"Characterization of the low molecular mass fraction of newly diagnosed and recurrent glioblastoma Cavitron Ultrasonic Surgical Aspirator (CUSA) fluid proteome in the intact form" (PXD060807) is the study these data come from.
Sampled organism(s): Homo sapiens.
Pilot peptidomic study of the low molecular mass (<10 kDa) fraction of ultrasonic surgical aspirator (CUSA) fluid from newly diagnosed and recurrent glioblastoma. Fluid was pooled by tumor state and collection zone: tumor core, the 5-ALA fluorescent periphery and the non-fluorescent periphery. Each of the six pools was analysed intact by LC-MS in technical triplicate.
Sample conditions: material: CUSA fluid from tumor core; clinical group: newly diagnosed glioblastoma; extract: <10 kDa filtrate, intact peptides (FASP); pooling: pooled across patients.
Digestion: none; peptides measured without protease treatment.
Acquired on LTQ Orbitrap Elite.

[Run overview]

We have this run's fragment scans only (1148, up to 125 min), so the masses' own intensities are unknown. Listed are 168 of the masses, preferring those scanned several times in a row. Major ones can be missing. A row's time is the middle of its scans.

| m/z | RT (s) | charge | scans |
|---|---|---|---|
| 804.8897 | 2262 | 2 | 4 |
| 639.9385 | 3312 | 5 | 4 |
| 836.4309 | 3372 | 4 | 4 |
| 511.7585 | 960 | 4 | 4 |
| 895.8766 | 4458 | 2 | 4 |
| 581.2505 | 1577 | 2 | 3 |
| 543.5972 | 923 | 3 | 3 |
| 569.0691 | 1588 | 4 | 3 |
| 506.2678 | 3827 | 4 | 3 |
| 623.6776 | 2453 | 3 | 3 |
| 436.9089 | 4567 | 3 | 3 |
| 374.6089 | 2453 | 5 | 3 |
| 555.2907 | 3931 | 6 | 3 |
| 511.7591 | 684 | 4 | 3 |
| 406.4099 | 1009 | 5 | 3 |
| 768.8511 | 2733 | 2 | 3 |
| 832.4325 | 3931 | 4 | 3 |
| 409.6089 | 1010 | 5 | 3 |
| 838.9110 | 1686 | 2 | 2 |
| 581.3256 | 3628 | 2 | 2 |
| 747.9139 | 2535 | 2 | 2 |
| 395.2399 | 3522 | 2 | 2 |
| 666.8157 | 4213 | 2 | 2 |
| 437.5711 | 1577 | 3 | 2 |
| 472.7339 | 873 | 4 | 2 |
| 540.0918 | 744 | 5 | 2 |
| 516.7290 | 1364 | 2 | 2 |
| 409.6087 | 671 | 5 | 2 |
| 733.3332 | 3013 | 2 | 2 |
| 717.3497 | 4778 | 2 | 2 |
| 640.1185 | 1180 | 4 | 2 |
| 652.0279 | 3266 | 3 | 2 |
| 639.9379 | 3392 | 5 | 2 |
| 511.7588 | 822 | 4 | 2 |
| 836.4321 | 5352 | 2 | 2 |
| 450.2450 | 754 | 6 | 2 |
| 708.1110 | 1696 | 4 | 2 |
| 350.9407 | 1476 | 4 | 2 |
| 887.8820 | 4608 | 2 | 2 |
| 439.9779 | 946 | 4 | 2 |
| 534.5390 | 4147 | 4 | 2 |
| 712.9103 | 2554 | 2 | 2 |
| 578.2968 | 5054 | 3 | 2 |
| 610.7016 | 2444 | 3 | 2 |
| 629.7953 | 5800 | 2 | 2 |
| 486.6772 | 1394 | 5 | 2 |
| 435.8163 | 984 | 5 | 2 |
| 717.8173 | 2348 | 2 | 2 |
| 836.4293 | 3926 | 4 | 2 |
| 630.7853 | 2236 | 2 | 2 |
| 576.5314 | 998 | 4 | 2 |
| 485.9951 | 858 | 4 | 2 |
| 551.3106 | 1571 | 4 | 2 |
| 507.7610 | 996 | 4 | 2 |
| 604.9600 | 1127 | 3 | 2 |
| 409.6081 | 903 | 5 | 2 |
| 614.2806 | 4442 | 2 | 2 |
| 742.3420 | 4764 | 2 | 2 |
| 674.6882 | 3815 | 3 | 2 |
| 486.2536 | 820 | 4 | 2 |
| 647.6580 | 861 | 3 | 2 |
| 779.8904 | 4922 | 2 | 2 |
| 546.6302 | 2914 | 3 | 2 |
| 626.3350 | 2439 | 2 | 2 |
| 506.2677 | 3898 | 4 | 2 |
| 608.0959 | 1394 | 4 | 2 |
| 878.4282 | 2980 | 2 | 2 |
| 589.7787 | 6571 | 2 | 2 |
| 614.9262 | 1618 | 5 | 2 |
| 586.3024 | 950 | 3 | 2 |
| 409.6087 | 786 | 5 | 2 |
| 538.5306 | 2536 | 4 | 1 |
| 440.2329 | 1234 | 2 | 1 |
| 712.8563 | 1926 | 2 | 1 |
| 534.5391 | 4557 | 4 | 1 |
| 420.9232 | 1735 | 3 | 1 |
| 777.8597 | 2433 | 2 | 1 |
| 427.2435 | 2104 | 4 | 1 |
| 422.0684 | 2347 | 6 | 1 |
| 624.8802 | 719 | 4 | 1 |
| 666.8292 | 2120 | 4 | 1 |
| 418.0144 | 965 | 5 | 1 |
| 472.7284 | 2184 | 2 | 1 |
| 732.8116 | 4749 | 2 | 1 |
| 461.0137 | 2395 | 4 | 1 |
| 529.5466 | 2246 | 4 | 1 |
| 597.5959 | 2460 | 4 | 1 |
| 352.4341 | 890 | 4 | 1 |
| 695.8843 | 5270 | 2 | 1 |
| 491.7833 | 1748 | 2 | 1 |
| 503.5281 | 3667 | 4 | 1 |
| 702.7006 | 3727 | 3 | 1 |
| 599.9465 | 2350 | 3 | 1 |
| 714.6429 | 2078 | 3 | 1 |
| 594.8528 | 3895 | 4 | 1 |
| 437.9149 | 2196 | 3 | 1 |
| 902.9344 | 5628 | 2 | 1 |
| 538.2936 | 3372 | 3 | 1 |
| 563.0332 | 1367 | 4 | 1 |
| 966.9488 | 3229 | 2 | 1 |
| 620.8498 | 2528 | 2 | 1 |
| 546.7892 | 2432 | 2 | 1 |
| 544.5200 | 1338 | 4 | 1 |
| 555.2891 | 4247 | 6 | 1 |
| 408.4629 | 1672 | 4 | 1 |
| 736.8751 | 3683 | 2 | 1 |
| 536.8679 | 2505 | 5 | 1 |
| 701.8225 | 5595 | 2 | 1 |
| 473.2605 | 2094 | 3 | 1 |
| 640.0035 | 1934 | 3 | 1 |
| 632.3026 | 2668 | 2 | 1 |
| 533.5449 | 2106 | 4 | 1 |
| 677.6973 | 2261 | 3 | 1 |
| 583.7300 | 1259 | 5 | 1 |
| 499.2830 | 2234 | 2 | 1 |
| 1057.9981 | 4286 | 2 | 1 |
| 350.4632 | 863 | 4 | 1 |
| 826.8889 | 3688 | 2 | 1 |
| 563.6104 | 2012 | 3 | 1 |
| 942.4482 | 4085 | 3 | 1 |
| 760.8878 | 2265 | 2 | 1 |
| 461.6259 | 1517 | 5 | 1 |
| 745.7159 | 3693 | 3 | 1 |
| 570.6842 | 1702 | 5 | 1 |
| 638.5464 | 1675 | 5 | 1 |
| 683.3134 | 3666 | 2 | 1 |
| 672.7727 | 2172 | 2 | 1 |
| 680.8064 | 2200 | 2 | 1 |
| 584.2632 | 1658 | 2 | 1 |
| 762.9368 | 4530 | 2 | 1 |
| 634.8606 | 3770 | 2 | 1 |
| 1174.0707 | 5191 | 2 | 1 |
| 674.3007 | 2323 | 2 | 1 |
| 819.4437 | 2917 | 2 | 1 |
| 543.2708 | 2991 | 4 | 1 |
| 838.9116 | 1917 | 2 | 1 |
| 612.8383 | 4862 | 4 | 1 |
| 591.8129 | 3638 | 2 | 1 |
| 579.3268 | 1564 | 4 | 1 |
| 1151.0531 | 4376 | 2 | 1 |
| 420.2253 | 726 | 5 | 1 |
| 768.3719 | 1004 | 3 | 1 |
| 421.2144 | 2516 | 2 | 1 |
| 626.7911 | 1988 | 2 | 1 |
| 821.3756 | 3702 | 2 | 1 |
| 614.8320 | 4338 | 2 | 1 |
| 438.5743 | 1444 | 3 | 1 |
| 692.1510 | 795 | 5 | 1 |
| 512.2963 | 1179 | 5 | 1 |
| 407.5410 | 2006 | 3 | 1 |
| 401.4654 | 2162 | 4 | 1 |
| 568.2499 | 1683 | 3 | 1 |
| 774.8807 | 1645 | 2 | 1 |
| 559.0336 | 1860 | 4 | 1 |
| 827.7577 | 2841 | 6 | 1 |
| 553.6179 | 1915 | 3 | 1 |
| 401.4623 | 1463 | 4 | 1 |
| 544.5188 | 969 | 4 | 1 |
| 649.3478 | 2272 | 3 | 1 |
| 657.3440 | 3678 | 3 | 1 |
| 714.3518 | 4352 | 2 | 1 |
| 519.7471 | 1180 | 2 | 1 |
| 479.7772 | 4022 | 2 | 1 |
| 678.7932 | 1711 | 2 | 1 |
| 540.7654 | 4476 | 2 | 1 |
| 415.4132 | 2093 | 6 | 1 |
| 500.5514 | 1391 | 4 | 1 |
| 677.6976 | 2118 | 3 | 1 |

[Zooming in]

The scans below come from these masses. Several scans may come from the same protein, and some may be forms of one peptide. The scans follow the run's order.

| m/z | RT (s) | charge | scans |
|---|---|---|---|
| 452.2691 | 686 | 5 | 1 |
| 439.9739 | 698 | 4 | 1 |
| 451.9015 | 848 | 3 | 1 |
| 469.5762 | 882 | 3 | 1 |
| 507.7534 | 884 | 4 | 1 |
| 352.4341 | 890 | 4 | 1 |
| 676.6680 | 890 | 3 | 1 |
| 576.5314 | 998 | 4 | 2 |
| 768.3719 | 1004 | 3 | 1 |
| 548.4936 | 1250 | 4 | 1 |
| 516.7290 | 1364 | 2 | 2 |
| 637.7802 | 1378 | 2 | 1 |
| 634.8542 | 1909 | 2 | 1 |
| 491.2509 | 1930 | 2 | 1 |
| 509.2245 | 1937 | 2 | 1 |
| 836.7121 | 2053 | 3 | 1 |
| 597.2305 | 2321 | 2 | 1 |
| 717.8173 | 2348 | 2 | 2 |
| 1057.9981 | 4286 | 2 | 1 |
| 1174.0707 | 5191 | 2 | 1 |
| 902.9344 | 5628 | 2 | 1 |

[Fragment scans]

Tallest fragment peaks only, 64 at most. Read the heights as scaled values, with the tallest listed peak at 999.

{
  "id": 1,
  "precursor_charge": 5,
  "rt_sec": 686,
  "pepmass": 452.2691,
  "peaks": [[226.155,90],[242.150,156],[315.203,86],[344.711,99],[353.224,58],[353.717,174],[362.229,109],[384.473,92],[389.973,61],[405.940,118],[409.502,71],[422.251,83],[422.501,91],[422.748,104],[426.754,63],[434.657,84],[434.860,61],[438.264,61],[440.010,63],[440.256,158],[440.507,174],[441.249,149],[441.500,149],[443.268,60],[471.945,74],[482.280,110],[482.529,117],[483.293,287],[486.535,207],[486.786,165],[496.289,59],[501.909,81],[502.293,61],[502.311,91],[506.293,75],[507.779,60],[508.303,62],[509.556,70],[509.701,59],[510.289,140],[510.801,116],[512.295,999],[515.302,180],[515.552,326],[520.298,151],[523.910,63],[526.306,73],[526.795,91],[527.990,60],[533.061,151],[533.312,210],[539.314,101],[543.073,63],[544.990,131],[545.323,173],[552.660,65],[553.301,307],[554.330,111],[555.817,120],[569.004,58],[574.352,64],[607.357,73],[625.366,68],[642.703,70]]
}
Putative IDs:
* KAPAQKVPAQKATGQKAAPAPKA: probable
Fragment matches: 315.203 (y3), 483.293 (y5), 242.150 (y5²⁺), 554.330 (y6), 625.366 (y7), 520.298 (y11²⁺), 555.817 (y12²⁺), 512.295 (y16³⁺), 545.323 (y17³⁺), 496.289 (b5), 362.229 (b7²⁺), 574.352 (b11²⁺), 502.293 (b15³⁺), 544.990 (b16³⁺), 607.357 (b6-NH3), 353.224 (b7-H2O²⁺), 353.717 (b7-NH3²⁺)

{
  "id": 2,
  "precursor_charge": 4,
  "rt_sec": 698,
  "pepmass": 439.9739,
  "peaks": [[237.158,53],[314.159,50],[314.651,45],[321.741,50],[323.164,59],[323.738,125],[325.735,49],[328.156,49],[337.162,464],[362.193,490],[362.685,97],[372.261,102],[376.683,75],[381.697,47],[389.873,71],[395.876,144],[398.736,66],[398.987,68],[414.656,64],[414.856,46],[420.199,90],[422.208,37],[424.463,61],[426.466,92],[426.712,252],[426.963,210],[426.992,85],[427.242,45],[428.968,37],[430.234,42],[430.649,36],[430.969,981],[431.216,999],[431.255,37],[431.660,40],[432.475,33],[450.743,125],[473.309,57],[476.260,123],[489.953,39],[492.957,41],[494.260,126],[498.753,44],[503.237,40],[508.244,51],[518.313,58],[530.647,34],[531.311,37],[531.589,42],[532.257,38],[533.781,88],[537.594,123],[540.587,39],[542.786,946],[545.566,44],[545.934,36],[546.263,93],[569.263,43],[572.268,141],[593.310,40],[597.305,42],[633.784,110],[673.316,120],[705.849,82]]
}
Putative IDs:
* KAEDGATPSPSNETPKK: probable
Fragment matches: 372.261 (y3), 473.309 (y4), 237.158 (y4²⁺), 450.743 (y8²⁺), 494.260 (y9²⁺), 542.786 (y10²⁺), 362.193 (y10³⁺), 593.310 (y11²⁺), 395.876 (y11³⁺), 572.268 (b6), 673.316 (b7), 337.162 (b7²⁺), 537.594 (b16³⁺), 533.781 (y10-H2O²⁺), 705.849 (y14-H2O²⁺), 328.156 (b7-H2O²⁺), 376.683 (b8-H2O²⁺), 420.199 (b9-H2O²⁺), 569.263 (b12-H2O²⁺), 633.784 (b13-H2O²⁺)

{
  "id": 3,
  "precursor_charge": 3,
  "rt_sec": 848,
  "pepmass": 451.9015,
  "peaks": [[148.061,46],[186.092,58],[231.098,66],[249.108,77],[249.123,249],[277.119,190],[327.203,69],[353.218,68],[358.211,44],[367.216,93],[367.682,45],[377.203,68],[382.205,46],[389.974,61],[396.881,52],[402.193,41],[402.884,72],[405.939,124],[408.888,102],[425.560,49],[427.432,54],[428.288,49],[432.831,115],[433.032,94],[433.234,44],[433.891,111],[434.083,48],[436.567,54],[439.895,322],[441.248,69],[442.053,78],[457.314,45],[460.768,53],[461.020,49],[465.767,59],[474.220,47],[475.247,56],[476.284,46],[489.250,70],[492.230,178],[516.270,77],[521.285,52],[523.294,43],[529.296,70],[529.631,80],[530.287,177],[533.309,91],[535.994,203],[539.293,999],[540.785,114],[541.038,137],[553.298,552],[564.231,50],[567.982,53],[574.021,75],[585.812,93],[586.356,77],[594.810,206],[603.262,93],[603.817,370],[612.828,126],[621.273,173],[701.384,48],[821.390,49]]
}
Putative IDs:
* FEKKSLEDKTE: confident
Fragment matches: 148.061 (y1), 249.108 (y2), 377.203 (y3), 492.230 (y4), 621.273 (y5), 367.682 (y6²⁺), 821.390 (y7), 475.247 (y8²⁺), 539.293 (y9²⁺), 277.119 (b2), 533.309 (b4), 367.216 (b6²⁺), 489.250 (b8²⁺), 553.298 (b9²⁺), 603.817 (b10²⁺), 231.098 (y2-H2O), 474.220 (y4-H2O), 603.262 (y5-H2O), 402.193 (y7-H2O²⁺), 530.287 (y9-H2O²⁺), 358.211 (b6-H2O²⁺), 249.123 (a2), 457.314 (internal-KKSL)

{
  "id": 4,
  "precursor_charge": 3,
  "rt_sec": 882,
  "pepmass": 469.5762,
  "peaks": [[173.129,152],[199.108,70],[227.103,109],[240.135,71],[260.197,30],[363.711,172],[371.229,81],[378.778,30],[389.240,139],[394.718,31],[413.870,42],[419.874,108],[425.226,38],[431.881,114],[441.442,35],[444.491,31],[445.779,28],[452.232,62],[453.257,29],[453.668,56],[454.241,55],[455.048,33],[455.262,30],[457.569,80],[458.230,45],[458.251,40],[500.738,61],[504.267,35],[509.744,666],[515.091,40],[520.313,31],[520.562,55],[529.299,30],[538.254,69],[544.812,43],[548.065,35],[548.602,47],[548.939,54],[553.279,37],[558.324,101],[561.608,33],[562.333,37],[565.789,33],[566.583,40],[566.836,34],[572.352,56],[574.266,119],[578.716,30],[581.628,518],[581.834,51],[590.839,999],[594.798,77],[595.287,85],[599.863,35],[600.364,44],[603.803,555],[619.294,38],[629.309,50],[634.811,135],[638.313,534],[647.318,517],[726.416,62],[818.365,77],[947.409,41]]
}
Putative IDs:
* SISRKSEDDEKL: confident
Fragment matches: 260.197 (y2), 389.240 (y3), 504.267 (y4), 619.294 (y5), 603.803 (y10²⁺), 572.352 (b5), 394.718 (b7²⁺), 452.232 (b8²⁺), 509.744 (b9²⁺), 574.266 (b10²⁺), 638.313 (b11²⁺), 371.229 (y3-H2O), 594.798 (y10-H2O²⁺), 595.287 (y10-NH3²⁺), 500.738 (b9-H2O²⁺), 629.309 (b11-H2O²⁺), 173.129 (a2)

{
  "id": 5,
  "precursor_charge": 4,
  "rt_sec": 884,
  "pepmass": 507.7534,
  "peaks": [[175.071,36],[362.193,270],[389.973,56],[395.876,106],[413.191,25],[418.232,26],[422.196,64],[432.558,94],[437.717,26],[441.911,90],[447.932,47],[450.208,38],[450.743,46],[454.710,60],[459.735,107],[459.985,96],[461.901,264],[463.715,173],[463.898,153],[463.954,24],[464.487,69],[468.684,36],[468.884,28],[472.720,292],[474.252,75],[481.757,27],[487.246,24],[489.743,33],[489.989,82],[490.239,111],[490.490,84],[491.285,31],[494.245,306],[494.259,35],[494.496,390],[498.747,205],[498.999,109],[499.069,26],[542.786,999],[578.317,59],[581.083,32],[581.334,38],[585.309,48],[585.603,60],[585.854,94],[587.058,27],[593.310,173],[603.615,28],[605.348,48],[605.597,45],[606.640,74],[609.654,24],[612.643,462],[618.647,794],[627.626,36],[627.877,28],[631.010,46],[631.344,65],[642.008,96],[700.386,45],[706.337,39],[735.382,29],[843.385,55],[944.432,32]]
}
Relative to scan 2, this peptide measures about 271.12 Da heavier. Recurring here: scan 2's y8²⁺, y9²⁺, y10²⁺, y10³⁺, y11²⁺ and y11³⁺. Moved by the same mass, divided by the ion's charge: that scan's b6 to 843.385 (b9 here), b7 to 944.432 (b10 here), b7²⁺ to 472.720 (b10²⁺ here).
Putative IDs:
* SSPKAEDGATPSPSNETPKK: probable
Fragment matches: 450.743 (y8²⁺), 494.259 (y9²⁺), 542.786 (y10²⁺), 362.193 (y10³⁺), 593.310 (y11²⁺), 395.876 (y11³⁺), 618.647 (y18³⁺), 175.071 (b2), 843.385 (b9), 422.196 (b9²⁺), 944.432 (b10), 472.720 (b10²⁺), 706.337 (y14-NH3²⁺), 413.191 (b9-H2O²⁺), 463.715 (b10-H2O²⁺)

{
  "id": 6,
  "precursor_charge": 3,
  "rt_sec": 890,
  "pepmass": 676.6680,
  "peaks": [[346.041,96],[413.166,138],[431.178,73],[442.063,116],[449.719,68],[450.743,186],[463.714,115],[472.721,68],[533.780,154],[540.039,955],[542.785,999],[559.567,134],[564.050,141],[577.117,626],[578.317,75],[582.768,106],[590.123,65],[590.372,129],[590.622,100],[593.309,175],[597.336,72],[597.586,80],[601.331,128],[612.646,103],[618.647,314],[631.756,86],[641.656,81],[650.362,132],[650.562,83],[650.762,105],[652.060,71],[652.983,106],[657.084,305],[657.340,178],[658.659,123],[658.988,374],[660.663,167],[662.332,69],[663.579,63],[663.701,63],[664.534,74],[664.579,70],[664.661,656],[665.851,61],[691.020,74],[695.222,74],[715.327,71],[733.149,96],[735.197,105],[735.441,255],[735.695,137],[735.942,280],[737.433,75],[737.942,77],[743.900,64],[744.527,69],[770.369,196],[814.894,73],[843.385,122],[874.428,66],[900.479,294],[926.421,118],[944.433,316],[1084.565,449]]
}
The same neutral mass as scan 5, at another charge and at about the same time. Shared peaks include that scan's b9, b10, b10²⁺, y8²⁺, y10²⁺, y11²⁺ and y18³⁺.
Putative IDs:
* SSPKAEDGATPSPSNETPKK: probable
Fragment matches: 900.479 (y8), 450.743 (y8²⁺), 1084.565 (y10), 542.785 (y10²⁺), 593.309 (y11²⁺), 657.340 (y13²⁺), 814.894 (y16²⁺), 618.647 (y18³⁺), 715.327 (b7), 843.385 (b9), 944.433 (b10), 472.721 (b10²⁺), 533.780 (y10-H2O²⁺), 770.369 (y15-H2O²⁺), 926.421 (b10-H2O), 463.714 (b10-H2O²⁺)

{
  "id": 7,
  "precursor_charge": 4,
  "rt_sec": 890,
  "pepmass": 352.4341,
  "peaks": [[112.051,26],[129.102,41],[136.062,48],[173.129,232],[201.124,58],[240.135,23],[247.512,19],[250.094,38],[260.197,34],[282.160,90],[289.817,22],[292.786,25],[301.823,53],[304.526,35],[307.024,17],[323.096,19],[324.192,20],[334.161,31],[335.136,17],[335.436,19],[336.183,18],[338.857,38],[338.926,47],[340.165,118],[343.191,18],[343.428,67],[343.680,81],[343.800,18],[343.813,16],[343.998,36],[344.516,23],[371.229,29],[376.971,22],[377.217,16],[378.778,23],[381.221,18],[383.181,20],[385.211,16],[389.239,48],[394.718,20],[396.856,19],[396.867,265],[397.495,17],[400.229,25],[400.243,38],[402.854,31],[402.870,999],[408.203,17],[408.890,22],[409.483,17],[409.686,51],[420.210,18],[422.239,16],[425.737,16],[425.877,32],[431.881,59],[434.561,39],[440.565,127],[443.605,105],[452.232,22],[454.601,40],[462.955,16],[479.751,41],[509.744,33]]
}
The same neutral mass as scan 4, in a different charge state and at about the same time. Recurring here: scan 4's b7²⁺, b8²⁺, b9²⁺, y2 and y3.
Putative IDs:
* SISRKSEDDEKL: confident
Fragment matches: 260.197 (y2), 389.239 (y3), 402.870 (y10³⁺), 440.565 (y11³⁺), 201.124 (b2), 394.718 (b7²⁺), 452.232 (b8²⁺), 301.823 (b8³⁺), 509.744 (b9²⁺), 340.165 (b9³⁺), 383.181 (b10³⁺), 425.877 (b11³⁺), 371.229 (y3-H2O), 173.129 (a2)

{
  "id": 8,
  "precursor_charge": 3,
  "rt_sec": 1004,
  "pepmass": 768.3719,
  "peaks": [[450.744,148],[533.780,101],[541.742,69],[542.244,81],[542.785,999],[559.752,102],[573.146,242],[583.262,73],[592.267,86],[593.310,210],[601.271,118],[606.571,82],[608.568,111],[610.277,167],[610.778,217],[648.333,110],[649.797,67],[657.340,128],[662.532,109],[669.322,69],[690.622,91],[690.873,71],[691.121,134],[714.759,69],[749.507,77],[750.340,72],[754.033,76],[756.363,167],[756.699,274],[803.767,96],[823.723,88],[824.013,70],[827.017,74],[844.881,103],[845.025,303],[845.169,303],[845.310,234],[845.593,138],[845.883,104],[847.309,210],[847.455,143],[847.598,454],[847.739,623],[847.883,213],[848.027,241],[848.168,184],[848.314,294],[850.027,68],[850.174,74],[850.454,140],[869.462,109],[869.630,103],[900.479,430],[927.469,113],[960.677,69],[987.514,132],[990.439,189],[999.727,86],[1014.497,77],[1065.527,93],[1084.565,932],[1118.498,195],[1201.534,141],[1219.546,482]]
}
Compared with scan 5, this peptide measures about 275.11 Da heavier. The peaks in common include scan 5's y8²⁺, y10²⁺ and y11²⁺. Moved by the same mass, divided by the ion's charge: that scan's b9 to 1118.498 (b12 here), b9²⁺ to 559.752 (b12²⁺ here), b10 to 1219.546 (b13 here), b10²⁺ to 610.277 (b13²⁺ here).
Putative IDs:
* SSTSSPKAEDGATPSPSNETPKK: probable
Fragment matches: 900.479 (y8), 450.744 (y8²⁺), 987.514 (y9), 1084.565 (y10), 542.785 (y10²⁺), 593.310 (y11²⁺), 657.340 (y13²⁺), 927.469 (y18²⁺), 1014.497 (y20²⁺), 990.439 (b10), 1118.498 (b12), 559.752 (b12²⁺), 1219.546 (b13), 610.277 (b13²⁺), 533.780 (y10-H2O²⁺), 648.333 (y13-H2O²⁺), 1201.534 (b13-H2O), 601.271 (b13-H2O²⁺), 649.797 (b14-H2O²⁺), 610.778 (b13²⁺ isotope)

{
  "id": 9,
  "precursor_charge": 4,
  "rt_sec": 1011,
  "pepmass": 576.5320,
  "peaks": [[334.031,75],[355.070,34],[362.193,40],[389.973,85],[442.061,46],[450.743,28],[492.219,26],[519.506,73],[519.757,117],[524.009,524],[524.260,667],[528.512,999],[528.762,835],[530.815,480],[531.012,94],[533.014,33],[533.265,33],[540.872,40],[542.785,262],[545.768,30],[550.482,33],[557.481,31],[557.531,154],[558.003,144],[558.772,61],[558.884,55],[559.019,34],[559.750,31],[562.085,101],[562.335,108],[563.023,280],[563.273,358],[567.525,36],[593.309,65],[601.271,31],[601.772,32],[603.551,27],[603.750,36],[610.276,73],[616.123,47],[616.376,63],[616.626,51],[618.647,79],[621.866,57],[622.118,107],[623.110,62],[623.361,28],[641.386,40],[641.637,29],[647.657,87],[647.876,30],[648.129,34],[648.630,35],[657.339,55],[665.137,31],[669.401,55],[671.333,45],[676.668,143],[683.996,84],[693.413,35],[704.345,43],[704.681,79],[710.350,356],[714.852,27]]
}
The same neutral mass as scan 8, in a different charge state and at about the same time. Recurring here: scan 8's b12²⁺, b13²⁺, y8²⁺, y10²⁺, y11²⁺ and y13²⁺.
Putative IDs:
* SSTSSPKAEDGATPSPSNETPKK: probable
Fragment matches: 450.743 (y8²⁺), 542.785 (y10²⁺), 362.193 (y10³⁺), 593.309 (y11²⁺), 657.339 (y13²⁺), 714.852 (y14²⁺), 618.647 (y18³⁺), 647.657 (y19³⁺), 676.668 (y20³⁺), 710.350 (y21³⁺), 533.014 (y21⁴⁺), 559.750 (b12²⁺), 610.276 (b13²⁺), 601.271 (b13-H2O²⁺), 533.265 (y21⁴⁺ isotope), 601.772 (b13-H2O²⁺ isotope)

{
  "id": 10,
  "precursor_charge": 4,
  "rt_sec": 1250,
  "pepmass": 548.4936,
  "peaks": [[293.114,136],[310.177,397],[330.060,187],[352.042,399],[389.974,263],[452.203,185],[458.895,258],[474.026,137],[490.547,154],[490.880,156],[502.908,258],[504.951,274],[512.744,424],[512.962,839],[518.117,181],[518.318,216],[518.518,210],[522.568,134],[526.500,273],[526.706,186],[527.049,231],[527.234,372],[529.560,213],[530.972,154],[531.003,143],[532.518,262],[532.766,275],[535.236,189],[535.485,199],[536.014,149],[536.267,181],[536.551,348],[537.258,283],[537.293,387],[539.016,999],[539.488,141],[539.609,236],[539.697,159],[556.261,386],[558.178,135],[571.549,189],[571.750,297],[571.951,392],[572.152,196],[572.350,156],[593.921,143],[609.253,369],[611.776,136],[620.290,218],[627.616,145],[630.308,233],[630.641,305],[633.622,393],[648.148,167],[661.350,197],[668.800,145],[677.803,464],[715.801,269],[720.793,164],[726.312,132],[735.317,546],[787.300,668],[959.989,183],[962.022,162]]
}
Putative IDs:
* YETSQLDDQSAETHSHKQS: probable
Fragment matches: 512.744 (y9²⁺), 556.261 (y10²⁺), 620.290 (y11²⁺), 677.803 (y12²⁺), 452.203 (y12³⁺), 735.317 (y13²⁺), 490.547 (y13³⁺), 633.622 (y17³⁺), 293.114 (b2), 609.253 (b5), 611.776 (y11-NH3²⁺), 668.800 (y12-H2O²⁺), 726.312 (y13-H2O²⁺), 490.880 (y13³⁺ isotope)

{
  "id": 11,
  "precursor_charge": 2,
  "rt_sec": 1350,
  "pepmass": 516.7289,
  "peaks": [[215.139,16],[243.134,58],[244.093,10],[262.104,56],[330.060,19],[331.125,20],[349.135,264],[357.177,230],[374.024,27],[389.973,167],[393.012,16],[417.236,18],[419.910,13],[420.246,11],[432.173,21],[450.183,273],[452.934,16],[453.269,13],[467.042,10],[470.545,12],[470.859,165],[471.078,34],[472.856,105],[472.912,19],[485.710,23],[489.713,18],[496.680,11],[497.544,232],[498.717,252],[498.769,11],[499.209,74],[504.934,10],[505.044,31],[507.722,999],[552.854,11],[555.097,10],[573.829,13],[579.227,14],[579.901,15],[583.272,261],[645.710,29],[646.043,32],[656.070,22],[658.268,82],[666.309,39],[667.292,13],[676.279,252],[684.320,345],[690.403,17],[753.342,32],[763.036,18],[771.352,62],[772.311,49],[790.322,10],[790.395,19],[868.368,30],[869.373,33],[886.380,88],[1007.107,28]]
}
Putative IDs:
* IENPETSDQ: confident
Fragment matches: 262.104 (y2), 349.135 (y3), 450.183 (y4), 579.227 (y5), 676.279 (y6), 790.322 (y7), 243.134 (b2), 357.177 (b3), 583.272 (b5), 684.320 (b6), 771.352 (b7), 886.380 (b8), 244.093 (y2-H2O), 331.125 (y3-H2O), 432.173 (y4-H2O), 658.268 (y6-H2O), 772.311 (y7-H2O), 666.309 (b6-H2O), 667.292 (b6-NH3), 753.342 (b7-H2O), 868.368 (b8-H2O), 215.139 (a2), 507.722 (prec-H2O²⁺), 869.373 (b8-H2O isotope)

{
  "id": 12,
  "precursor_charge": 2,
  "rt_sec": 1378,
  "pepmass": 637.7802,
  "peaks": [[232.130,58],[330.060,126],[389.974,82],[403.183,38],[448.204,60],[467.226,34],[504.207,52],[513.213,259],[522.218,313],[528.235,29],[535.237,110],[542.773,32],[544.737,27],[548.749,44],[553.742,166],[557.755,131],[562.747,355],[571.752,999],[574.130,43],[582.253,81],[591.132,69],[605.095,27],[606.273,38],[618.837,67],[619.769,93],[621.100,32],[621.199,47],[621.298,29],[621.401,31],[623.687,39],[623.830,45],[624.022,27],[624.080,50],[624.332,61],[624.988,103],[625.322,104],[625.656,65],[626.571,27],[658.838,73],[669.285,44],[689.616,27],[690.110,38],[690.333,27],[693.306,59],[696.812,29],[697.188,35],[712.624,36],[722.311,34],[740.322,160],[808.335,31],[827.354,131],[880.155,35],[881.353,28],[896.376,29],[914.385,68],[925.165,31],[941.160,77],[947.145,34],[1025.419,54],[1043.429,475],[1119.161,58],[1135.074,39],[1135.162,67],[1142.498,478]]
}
Putative IDs:
* SHELDSASSEVN: confident
Fragment matches: 232.130 (y2), 448.204 (y4), 535.237 (y5), 606.273 (y6), 693.306 (y7), 808.335 (y8), 467.226 (b4), 582.253 (b5), 669.285 (b6), 740.322 (b7), 827.354 (b8), 914.385 (b9), 1043.429 (b10), 522.218 (b10²⁺), 1142.498 (b11), 571.752 (b11²⁺), 722.311 (b7-H2O), 896.376 (b9-H2O), 1025.419 (b10-H2O), 513.213 (b10-H2O²⁺), 562.747 (b11-H2O²⁺), 403.183 (internal-SSEV)

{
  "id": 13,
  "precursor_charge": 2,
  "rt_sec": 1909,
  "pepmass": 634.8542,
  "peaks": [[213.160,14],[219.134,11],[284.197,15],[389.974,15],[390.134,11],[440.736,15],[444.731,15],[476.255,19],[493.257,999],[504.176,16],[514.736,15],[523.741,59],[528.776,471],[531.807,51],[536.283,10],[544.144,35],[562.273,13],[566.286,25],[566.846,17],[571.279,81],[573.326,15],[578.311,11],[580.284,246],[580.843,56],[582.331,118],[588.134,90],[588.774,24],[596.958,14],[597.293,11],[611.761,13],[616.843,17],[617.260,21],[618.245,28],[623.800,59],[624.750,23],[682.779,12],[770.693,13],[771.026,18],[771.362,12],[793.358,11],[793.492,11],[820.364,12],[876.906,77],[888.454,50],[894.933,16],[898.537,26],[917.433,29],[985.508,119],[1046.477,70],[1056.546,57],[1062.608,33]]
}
Putative IDs:
* IVAPPGGRSNITS: confident
Fragment matches: 888.454 (y9), 444.731 (y9²⁺), 985.508 (y10), 493.257 (y10²⁺), 1056.546 (y11), 528.776 (y11²⁺), 578.311 (y12²⁺), 213.160 (b2), 284.197 (b3), 1062.608 (b11), 531.807 (b11²⁺), 582.331 (b12²⁺), 573.326 (b12-H2O²⁺)

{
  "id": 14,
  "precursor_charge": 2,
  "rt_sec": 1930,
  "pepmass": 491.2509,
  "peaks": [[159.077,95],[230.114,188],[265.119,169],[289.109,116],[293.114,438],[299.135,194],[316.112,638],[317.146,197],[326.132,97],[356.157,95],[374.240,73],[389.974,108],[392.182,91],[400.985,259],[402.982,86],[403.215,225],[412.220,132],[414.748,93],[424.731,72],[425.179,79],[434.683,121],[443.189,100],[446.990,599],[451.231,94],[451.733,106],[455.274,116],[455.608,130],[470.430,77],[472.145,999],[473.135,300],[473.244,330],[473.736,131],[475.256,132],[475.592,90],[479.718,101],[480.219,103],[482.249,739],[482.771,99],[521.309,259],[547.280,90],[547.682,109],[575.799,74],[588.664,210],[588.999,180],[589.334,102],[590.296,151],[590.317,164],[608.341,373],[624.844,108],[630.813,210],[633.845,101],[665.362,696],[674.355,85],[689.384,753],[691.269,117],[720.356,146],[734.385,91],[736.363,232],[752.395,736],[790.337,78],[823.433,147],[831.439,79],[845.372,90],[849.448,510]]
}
Putative IDs:
* ASASGGFGTKV: likely
Fragment matches: 608.341 (y6), 665.362 (y7), 752.395 (y8), 823.433 (y9), 412.220 (y9²⁺), 159.077 (b2), 230.114 (b3), 317.146 (b4), 734.385 (y8-H2O), 403.215 (y9-H2O²⁺), 299.135 (b4-H2O), 356.157 (b5-H2O), 482.249 (prec-H2O²⁺)

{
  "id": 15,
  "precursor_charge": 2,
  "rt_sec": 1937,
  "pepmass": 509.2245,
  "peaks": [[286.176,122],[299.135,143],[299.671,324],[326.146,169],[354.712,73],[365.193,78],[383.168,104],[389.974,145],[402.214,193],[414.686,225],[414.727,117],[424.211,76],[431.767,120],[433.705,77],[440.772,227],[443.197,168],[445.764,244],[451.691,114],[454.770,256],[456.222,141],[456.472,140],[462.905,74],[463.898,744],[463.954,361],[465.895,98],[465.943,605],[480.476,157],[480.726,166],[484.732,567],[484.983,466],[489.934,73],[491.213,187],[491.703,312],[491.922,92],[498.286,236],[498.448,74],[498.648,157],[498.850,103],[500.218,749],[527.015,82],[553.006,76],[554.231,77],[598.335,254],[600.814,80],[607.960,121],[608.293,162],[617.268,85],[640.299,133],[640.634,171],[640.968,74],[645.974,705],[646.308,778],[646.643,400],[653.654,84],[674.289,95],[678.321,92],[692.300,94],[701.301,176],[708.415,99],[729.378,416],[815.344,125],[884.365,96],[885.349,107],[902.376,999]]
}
Putative IDs:
* GGGPGGGNFGGSP: confident
Fragment matches: 692.300 (y8), 326.146 (b5), 383.168 (b6), 554.231 (b8), 701.301 (b9), 815.344 (b11), 902.376 (b12), 299.135 (y4-H2O), 617.268 (y7-H2O), 674.289 (y8-H2O), 884.365 (b12-H2O), 885.349 (b12-NH3), 500.218 (prec-H2O²⁺)

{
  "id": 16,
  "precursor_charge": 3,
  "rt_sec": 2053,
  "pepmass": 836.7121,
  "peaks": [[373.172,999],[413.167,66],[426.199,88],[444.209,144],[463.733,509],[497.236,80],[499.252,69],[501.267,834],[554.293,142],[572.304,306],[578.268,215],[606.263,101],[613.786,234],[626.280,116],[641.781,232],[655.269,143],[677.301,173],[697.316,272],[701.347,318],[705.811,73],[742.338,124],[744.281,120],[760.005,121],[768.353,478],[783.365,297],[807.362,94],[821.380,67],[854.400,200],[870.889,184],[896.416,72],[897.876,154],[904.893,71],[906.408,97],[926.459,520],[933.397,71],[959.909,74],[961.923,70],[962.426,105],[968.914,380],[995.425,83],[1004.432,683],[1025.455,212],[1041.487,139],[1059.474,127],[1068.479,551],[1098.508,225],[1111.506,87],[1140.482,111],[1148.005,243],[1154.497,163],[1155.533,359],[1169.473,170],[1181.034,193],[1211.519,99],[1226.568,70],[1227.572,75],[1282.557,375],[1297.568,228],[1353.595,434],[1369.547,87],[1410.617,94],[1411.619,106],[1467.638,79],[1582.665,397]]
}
Putative IDs:
* DKEEEQPLWAANENSVQM[Oxidation]MRS: possible
* DKEEEQPLWAANENSVQMM[Oxidation]RS: unlikely
The peaks do not settle the modification site.
Fragment matches for the leading candidate: 1211.519 (y10), 606.263 (y10²⁺), 1282.557 (y11), 641.781 (y11²⁺), 1353.595 (y12), 677.301 (y12²⁺), 1068.479 (y18²⁺), 373.172 (b3), 1155.533 (b9), 578.268 (b9²⁺), 1226.568 (b10), 613.786 (b10²⁺), 1059.474 (y18-H2O²⁺), 1227.572 (b10 isotope)

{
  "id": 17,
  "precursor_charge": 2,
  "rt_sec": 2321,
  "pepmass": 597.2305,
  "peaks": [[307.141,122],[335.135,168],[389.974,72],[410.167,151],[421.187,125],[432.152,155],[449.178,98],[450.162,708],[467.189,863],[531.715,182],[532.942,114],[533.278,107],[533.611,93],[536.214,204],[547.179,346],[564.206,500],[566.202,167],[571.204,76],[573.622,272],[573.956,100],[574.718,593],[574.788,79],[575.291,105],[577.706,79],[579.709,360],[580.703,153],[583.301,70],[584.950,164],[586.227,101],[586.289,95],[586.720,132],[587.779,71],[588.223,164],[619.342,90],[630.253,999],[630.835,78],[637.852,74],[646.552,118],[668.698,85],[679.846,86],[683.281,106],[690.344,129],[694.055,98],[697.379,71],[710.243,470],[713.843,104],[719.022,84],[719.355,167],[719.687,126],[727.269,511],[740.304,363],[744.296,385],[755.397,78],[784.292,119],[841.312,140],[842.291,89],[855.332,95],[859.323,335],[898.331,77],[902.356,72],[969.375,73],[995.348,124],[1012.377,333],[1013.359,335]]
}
Putative IDs:
* GGGYDNYGGGNY: confident
Fragment matches: 410.167 (y4), 467.189 (y5), 630.253 (y6), 744.296 (y7), 859.323 (y8), 335.135 (b4), 450.162 (b5), 564.206 (b6), 727.269 (b7), 784.292 (b8), 841.312 (b9), 898.331 (b10), 1012.377 (b11), 842.291 (y8-NH3), 432.152 (b5-H2O), 547.179 (b6-NH3), 710.243 (b7-NH3), 995.348 (b11-NH3), 307.141 (a4), 536.214 (a6), 588.223 (prec-H2O²⁺)

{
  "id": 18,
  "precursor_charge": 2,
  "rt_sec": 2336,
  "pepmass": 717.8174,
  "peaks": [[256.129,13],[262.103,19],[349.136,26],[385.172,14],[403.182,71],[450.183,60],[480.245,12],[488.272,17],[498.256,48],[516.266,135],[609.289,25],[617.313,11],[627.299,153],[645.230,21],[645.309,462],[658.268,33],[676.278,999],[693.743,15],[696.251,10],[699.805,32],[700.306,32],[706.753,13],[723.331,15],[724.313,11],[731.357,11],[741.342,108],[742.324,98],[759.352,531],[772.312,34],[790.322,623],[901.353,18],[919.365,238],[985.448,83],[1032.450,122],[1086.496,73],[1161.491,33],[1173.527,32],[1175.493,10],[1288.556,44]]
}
Against scan 11, this peptide measures about 402.18 Da heavier. The peaks in common include that scan's y2, y3, y4, y6 and y7. Moved by the same mass: scan 11's b2 to 645.309 (b6 here), b3 to 759.352 (b7 here), b5 to 985.448 (b9 here), b6 to 1086.496 (b10 here), b7 to 1173.527 (b11 here).
Putative IDs:
* SSVEIENPETSDQ: confident
Fragment matches: 262.103 (y2), 349.136 (y3), 450.183 (y4), 676.278 (y6), 790.322 (y7), 919.365 (y8), 1032.450 (y9), 1161.491 (y10), 403.182 (b4), 516.266 (b5), 645.309 (b6), 759.352 (b7), 985.448 (b9), 1086.496 (b10), 1173.527 (b11), 1288.556 (b12), 658.268 (y6-H2O), 772.312 (y7-H2O), 901.353 (y8-H2O), 256.129 (b3-H2O), 385.172 (b4-H2O), 498.256 (b5-H2O), 627.299 (b6-H2O), 741.342 (b7-H2O), 742.324 (b7-NH3), 488.272 (a5), 617.313 (a6), 731.357 (a7)

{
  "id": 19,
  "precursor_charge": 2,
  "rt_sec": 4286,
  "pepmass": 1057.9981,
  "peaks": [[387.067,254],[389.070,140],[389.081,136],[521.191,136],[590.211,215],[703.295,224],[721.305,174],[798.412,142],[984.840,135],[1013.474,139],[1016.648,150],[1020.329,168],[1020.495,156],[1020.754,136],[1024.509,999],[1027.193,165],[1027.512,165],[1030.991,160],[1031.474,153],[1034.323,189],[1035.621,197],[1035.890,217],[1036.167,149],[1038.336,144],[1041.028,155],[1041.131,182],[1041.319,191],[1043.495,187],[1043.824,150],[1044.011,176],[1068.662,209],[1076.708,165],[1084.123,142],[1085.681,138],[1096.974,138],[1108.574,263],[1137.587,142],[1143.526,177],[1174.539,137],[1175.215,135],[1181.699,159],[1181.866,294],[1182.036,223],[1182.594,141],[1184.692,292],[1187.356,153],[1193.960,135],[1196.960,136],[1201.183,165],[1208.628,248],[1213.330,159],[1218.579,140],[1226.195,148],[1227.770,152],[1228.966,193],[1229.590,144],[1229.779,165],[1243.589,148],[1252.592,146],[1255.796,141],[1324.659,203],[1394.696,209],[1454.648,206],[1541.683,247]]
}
Putative IDs:
* [Acetyl]-SDEFSLADALPEHSPAKTSA: probable
Fragment matches: 798.412 (y8), 1024.509 (y10), 1137.587 (y11), 1208.628 (y12), 1394.696 (y14), 521.191 (b4), 721.305 (b6), 1454.648 (b13), 1541.683 (b14), 1013.474 (b19²⁺), 590.211 (b5-H2O), 703.295 (b6-H2O)

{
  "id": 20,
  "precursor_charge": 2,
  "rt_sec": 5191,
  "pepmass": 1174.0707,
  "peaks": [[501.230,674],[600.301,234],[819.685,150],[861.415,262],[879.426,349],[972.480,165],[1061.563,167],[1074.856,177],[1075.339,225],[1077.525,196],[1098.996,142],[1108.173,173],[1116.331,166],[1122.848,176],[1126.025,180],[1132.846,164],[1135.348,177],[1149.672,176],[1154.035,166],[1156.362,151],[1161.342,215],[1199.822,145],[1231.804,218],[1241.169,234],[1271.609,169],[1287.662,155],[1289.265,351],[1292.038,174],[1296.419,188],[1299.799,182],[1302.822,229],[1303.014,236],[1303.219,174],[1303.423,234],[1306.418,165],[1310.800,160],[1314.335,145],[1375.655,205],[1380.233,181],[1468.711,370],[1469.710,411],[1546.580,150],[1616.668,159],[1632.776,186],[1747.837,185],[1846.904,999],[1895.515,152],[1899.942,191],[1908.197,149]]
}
Putative IDs:
* SYPTPGLYPTPSNPFQVPSGPSG: possible
Fragment matches: 501.230 (y6), 600.301 (y7), 972.480 (y10), 1468.711 (y15), 879.426 (b8), 1077.525 (b10), 1375.655 (b13), 1747.837 (b16), 1846.904 (b17), 861.415 (b8-H2O), 1469.710 (y15 isotope)

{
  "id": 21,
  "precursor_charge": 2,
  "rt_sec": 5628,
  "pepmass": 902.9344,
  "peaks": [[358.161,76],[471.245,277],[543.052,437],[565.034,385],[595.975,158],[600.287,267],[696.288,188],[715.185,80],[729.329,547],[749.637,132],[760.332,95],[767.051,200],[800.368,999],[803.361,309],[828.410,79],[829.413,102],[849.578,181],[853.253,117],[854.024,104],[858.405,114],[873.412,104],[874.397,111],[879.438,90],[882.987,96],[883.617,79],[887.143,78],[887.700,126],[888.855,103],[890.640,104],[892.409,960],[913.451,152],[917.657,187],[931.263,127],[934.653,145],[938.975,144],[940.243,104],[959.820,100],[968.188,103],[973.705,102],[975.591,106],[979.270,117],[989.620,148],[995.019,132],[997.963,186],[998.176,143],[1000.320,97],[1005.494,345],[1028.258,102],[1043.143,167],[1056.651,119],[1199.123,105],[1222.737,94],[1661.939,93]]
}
Putative IDs:
* [Acetyl]-SVELEEALPVTTAEGM[Oxidation]A: probable
Fragment matches: 696.288 (y7), 892.409 (y9), 1005.494 (y10), 358.161 (b3), 471.245 (b4), 600.287 (b5), 729.329 (b6), 800.368 (b7), 913.451 (b8), 828.410 (y9-CH4SO), 874.397 (y9-H2O)

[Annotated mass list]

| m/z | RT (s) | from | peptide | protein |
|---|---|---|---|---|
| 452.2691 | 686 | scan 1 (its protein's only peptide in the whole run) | KAPAQKVPAQKATGQKAAPAPKA | RPL14 (rests on one peptide) |
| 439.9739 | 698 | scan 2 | KAEDGATPSPSNETPKK | MARCKS |
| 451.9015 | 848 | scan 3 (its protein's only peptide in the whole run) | FEKKSLEDKTE | F2 (rests on one peptide) |
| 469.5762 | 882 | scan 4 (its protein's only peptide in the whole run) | SISRKSEDDEKL | SARNP (rests on one peptide) |
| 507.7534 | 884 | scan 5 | SSPKAEDGATPSPSNETPKK | MARCKS |
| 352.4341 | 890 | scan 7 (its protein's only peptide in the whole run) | SISRKSEDDEKL | SARNP (rests on one peptide) |
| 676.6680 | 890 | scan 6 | SSPKAEDGATPSPSNETPKK | MARCKS |
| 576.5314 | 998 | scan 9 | SSTSSPKAEDGATPSPSNETPKK | MARCKS |
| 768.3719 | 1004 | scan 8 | SSTSSPKAEDGATPSPSNETPKK | MARCKS |
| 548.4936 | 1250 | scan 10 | YETSQLDDQSAETHSHKQS | SPP1 |
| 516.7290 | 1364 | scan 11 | IENPETSDQ | GYPA |
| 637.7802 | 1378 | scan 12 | SHELDSASSEVN | SPP1 |
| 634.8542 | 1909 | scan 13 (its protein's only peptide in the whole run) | IVAPPGGRSNITS | CRMP1 (or a close relative) (rests on one peptide) |
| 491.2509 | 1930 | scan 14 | ASASGGFGTKV (uncertain) | - |
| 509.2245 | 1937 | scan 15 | GGGPGGGNFGGSP | HNRNPA2B1 |
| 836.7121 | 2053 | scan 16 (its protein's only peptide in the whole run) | DKEEEQPLWAANENSVQM[Oxidation]MRS (site uncertain) | CEP97 (rests on one peptide) |
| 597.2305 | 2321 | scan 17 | GGGYDNYGGGNY | HNRNPA2B1 |
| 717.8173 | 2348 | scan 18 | SSVEIENPETSDQ | GYPA |
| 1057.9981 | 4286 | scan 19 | [Acetyl]-SDEFSLADALPEHSPAKTSA | MAPK1IP1L |
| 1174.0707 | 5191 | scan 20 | SYPTPGLYPTPSNPFQVPSGPSG (uncertain) | MAPK1IP1L, if the peptide is right |
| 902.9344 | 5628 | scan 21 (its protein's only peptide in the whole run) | [Acetyl]-SVELEEALPVTTAEGM[Oxidation]A | H1-10 (rests on one peptide) |

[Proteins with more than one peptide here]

- Scans 2, 5, 6, 8 and 9: 3 peptides of Myristoylated alanine-rich C-kinase substrate (MARCKS, P29966). These scans cover residues 131-153 of its 332 residues.
- Scans 10 and 12: 2 peptides of Osteopontin (SPP1, P10451). These scans cover residues 225-243 and 303-314 of its 314 residues.
- Scans 11 and 18: 2 peptides of Glycophorin-A (GYPA, P02724). These scans cover residues 138-150 of its 150 residues.
- Scans 15 and 17: 2 peptides of Heterogeneous nuclear ribonucleoproteins A2/B1 (HNRNPA2B1, P22626). These scans cover residues 248-260 and 284-295 of its 353 residues.